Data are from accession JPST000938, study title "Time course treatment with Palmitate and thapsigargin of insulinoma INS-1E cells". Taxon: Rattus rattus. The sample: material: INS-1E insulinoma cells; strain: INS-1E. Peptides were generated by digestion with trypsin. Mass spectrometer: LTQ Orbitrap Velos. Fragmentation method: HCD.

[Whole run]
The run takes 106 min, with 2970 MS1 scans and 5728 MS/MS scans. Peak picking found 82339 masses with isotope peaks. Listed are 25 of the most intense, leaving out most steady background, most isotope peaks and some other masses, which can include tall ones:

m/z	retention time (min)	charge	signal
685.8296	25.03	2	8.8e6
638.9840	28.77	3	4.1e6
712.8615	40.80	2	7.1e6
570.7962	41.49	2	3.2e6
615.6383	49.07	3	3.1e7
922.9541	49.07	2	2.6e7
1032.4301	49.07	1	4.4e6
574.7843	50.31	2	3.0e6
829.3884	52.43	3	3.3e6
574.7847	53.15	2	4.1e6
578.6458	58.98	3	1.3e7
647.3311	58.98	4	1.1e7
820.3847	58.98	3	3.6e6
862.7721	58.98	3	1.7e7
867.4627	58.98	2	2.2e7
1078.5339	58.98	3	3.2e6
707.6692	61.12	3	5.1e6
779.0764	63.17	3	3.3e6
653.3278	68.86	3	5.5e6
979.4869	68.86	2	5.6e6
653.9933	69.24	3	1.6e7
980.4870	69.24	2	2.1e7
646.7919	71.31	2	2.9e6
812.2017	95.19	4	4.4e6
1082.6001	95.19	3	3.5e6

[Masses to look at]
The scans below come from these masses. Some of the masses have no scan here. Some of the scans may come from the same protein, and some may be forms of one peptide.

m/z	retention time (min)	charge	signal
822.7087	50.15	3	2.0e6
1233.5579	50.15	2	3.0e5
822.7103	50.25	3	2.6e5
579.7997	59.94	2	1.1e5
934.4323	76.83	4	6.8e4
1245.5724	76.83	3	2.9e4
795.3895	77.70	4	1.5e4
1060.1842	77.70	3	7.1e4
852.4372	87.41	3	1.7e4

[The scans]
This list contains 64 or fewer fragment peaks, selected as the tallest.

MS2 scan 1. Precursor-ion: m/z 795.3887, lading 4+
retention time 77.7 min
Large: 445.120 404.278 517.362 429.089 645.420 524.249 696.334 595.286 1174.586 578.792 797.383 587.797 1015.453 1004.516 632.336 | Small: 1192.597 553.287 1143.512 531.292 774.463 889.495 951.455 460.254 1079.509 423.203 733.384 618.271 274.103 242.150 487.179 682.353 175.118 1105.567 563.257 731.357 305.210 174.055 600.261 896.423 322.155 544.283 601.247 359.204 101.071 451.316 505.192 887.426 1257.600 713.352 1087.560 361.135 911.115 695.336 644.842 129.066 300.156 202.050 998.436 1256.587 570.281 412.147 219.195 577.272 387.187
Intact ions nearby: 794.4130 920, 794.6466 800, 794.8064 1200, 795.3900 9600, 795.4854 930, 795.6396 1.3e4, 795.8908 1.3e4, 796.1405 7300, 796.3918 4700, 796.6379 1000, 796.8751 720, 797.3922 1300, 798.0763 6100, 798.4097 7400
What each peak is:
- y1 +R, 175.12
- y2 +M[Oxidation], 322.16
- y3 +T, 423.20
- y4 +T, 524.25
- y5 +A, 595.29
- y6 +T, 696.33
- y7 +T, 797.38
- y8 +W[Dioxidation], 1015.45
- y9 +Q, 1143.51
- y10 +L, 1256.59
- b1 +[iTRAQ8plex]-V, 404.28
- b2 +L, 517.36
- b3 +Q, 645.42
- b4 +E, 774.46
- b5 +D, 889.50
- b6 +D, 1004.52
- b7 +T, 1105.57
- b8 +S, 1192.60
- y3-CH4SO, 359.20
- y4-CH4SO, 460.25
- y5-CH4SO, 531.29
- y5-H2O, 577.27
- y6-CH4SO, 632.34
- y7-CH4SO, 733.38
- y8-CH4SO, 951.46
- y8-NH3, 998.44
- y9-H2O++, 563.26
- y20-NH3++, 1079.51
- b7-H2O, 1087.56
- b8-H2O, 1174.59
- int(LQ), 242.15
- int(SAD), 274.10
- int(ADL), 300.16
- int(SSAD), 361.14
- int(SADL), 387.19
- immonium Q, 101.07
- cleaved tag, 305.21
- y10 13C, 1257.60
Sequence: [iTRAQ8plex]-VLQEDDTSLGSSSADLLQW[Dioxidation]TTATTM[Oxidation]R
Certainty: highly likely, 90%
Source protein: NBAS subunit of NRZ tethering complex (Nbas, F1M0U5, Rattus norvegicus)

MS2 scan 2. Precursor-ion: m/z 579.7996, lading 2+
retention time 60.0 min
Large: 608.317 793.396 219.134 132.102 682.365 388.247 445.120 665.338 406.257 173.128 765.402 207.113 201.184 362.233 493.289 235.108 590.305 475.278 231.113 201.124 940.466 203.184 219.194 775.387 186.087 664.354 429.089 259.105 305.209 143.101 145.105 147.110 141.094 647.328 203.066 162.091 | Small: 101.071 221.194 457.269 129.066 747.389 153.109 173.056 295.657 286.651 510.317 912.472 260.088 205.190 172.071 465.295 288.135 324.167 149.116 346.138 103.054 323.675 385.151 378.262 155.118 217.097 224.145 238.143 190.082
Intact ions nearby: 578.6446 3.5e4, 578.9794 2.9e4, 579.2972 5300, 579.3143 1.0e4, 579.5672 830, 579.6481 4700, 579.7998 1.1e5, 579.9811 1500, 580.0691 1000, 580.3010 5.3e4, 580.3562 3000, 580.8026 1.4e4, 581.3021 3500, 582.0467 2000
What each peak is:
- y1 +L, 132.10
- y2 +S, 219.13
- b1 +[iTRAQ8plex]-T, 406.26
- b2 +S, 493.29
- b3 +D, 608.32
- b4 +G, 665.34
- b5 +Q, 793.40
- b6 +F, 940.47
- y2-H2O, 201.12
- b2-H2O, 475.28
- b3-H2O, 590.31
- b4-H2O, 647.33
- b5-H2O, 775.39
- a1, 378.26
- a2, 465.30
- a5, 765.40
- a6, 912.47
- int(DG), 173.06
- int(GQ), 186.09
- int(SD), 203.07
- int(FS-CO), 207.11
- int(FS-H2O), 217.10
- int(FS), 235.11
- int(SDG), 260.09
- immonium Q, 101.07
- cleaved tag, 305.21
Sequence: [iTRAQ8plex]-TSDGQFSL
Certainty: almost certain, 99%
Source protein: Zinc finger protein 740 (Znf740, A0A8I5ZQ97, Rattus norvegicus)

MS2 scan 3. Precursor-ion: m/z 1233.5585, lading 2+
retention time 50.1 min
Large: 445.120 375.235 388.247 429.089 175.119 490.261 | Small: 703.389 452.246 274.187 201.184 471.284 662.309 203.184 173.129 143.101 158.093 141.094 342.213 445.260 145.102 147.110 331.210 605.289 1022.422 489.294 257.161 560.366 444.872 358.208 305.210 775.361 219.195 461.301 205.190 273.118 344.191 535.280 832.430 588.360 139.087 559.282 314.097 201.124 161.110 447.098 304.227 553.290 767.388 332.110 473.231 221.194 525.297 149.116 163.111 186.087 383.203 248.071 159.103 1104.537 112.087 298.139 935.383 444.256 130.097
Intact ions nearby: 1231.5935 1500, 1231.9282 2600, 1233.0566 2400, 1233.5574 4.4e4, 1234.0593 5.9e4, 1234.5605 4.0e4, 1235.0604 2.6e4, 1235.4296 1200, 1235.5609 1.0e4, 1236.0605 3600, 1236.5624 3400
What each peak is:
- y1 +R, 175.12
- y2 +V, 274.19
- y3 +T, 375.24
- y4 +D, 490.26
- y5 +D, 605.29
- b1 +[iTRAQ8plex]-M[Oxidation], 452.25
- b2 +T, 553.29
- b4 +VD, 767.39
- y1-NH3, 158.09
- y2-NH3, 257.16
- y3-NH3, 358.21
- y4-NH3, 473.23
- y7-CH4SO, 775.36
- y8-CH4SO, 935.38
- y9-CH4SO, 1022.42
- b2-CH4SO, 489.29
- b2-H2O, 535.28
- b3-CH4SO, 588.36
- b4-CH4SO, 703.39
- b5-CH4SO, 832.43
- b8-CH4SO, 1104.54
- a2, 525.30
- int(SGQ), 273.12
- int(DES-H2O), 314.10
- int(DES), 332.11
- immonium R-NH3, 112.09
- cleaved tag, 305.21
Sequence: [iTRAQ8plex]-M[Oxidation]TVDESGQLVSC[Carbamidomethyl]SM[Oxidation]DDTVR
Certainty: highly likely, 90%
Source protein: WD repeat-containing protein 1 (Wdr1, Q5RKI0, Rattus norvegicus)

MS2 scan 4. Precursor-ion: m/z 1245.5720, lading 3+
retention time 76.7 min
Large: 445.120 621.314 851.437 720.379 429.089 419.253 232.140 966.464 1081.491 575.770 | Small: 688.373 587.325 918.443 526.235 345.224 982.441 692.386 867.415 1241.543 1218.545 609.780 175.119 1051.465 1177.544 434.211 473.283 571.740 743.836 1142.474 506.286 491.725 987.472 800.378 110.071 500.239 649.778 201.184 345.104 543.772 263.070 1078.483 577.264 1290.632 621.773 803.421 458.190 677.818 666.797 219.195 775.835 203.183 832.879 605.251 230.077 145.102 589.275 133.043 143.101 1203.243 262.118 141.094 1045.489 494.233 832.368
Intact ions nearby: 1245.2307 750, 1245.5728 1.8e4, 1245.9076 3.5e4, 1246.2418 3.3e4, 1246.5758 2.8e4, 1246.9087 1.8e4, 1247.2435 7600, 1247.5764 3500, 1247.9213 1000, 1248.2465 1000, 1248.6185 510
What each peak is:
- y1 +R, 175.12
- y2 +G, 232.14
- y3 +I, 345.22
- y4 +Q, 473.28
- y5 +N, 587.33
- y6 +T, 688.37
- y7 +Y, 851.44
- y8 +D, 966.46
- y9 +D, 1081.49
- y10 +H, 1218.55
- y10++, 609.78
- y11++ +N, 666.80
- y13++ +M[Oxidation]A, 775.84
- b1 +[iTRAQ8plex]-N, 419.25
- b2 +S, 506.29
- b3 +D, 621.31
- b4 +V, 720.38
- b5 +M[Oxidation], 867.42
- b6 +D, 982.44
- b7 +C[Carbamidomethyl], 1142.47
- b8 +V, 1241.54
- y13-CH4SO++, 743.84
- b5-CH4SO, 803.42
- b6-CH4SO, 918.44
- b7-CH4SO, 1078.48
- b8-CH4SO, 1177.54
- b9-CH4SO, 1290.63
- a4, 692.39
- int(DGG), 230.08
- int(GGF), 262.12
- int(M[Oxidation]D), 263.07
- int(DDGG), 345.10
- immonium H, 110.07
- immonium C(cam), 133.04
Sequence: [iTRAQ8plex]-NSDVM[Oxidation]DC[Carbamidomethyl]VILDDGGFLLM[Oxidation]ANHDDYTNQIGR
Certainty: almost certain, 99%
Source protein: Voltage-dependent calcium channel subunit alpha-2/delta-1 (Cacna2d1, P54290, Rattus norvegicus)

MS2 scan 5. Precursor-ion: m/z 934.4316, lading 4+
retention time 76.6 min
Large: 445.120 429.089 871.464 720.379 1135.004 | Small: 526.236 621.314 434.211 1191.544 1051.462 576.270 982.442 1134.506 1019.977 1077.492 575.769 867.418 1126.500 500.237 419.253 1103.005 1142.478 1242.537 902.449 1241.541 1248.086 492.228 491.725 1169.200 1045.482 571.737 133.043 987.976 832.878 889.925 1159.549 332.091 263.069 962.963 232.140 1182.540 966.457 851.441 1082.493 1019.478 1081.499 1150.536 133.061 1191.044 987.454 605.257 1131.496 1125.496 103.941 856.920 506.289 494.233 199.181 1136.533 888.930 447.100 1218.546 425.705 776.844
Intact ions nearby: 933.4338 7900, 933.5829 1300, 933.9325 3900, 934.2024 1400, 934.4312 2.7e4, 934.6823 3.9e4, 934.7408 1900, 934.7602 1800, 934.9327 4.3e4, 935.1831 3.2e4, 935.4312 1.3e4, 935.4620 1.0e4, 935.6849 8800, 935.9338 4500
Same neutral mass as scan 4, in a different charge state and at about the same time. The peaks in common include scan 4's b6, b7, b8, y2, y7, y8, y9 and y10.
What each peak is:
- y2 +GR, 232.14
- y7, 851.44
- y8 +D, 966.46
- y9 +D, 1081.50
- y10 +H, 1218.55
- y15++, 888.93
- y18++ +GGF, 1019.48
- y20++ +DD, 1134.51
- y21++ +L, 1191.04
- b1 +[iTRAQ8plex]-N, 419.25
- b2 +S, 506.29
- b3 +D, 621.31
- b4 +V, 720.38
- b5 +M[Oxidation], 867.42
- b6 +D, 982.44
- b7 +C[Carbamidomethyl], 1142.48
- b8 +V, 1241.54
- y15-CH4SO++, 856.92
- y20-H2O++, 1125.50
- y21-NH3++, 1182.54
- immonium C(cam), 133.04
- y9 13C, 1082.49
- y20++ 13C, 1135.00
- b8 13C, 1242.54
Sequence: [iTRAQ8plex]-NSDVM[Oxidation]DC[Carbamidomethyl]VILDDGGFLLM[Oxidation]ANHDDYTNQIGR
Certainty: almost certain, 99%
Source protein: Voltage-dependent calcium channel subunit alpha-2/delta-1 (Cacna2d1, P54290, Rattus norvegicus)

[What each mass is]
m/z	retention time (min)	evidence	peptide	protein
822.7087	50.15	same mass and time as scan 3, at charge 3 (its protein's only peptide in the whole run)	[iTRAQ8plex]-M[Oxidation]TVDESGQLVSC[Carbamidomethyl]SM[Oxidation]DDTVR	Wdr1 (rests on one peptide)
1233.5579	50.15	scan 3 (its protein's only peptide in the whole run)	[iTRAQ8plex]-M[Oxidation]TVDESGQLVSC[Carbamidomethyl]SM[Oxidation]DDTVR	Wdr1 (rests on one peptide)
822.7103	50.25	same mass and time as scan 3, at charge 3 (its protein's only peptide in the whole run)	[iTRAQ8plex]-M[Oxidation]TVDESGQLVSC[Carbamidomethyl]SM[Oxidation]DDTVR	Wdr1 (rests on one peptide)
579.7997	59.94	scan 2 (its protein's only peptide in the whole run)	[iTRAQ8plex]-TSDGQFSL	Znf740 (rests on one peptide)
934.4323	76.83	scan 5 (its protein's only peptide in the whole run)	[iTRAQ8plex]-NSDVM[Oxidation]DC[Carbamidomethyl]VILDDGGFLLM[Oxidation]ANHDDYTNQIGR	Cacna2d1 (rests on one peptide)
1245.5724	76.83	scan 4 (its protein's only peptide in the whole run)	[iTRAQ8plex]-NSDVM[Oxidation]DC[Carbamidomethyl]VILDDGGFLLM[Oxidation]ANHDDYTNQIGR	Cacna2d1 (rests on one peptide)
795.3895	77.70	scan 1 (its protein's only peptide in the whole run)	[iTRAQ8plex]-VLQEDDTSLGSSSADLLQW[Dioxidation]TTATTM[Oxidation]R	Nbas (rests on one peptide)
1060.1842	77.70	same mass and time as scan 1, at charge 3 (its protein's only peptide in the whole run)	[iTRAQ8plex]-VLQEDDTSLGSSSADLLQW[Dioxidation]TTATTM[Oxidation]R	Nbas (rests on one peptide)
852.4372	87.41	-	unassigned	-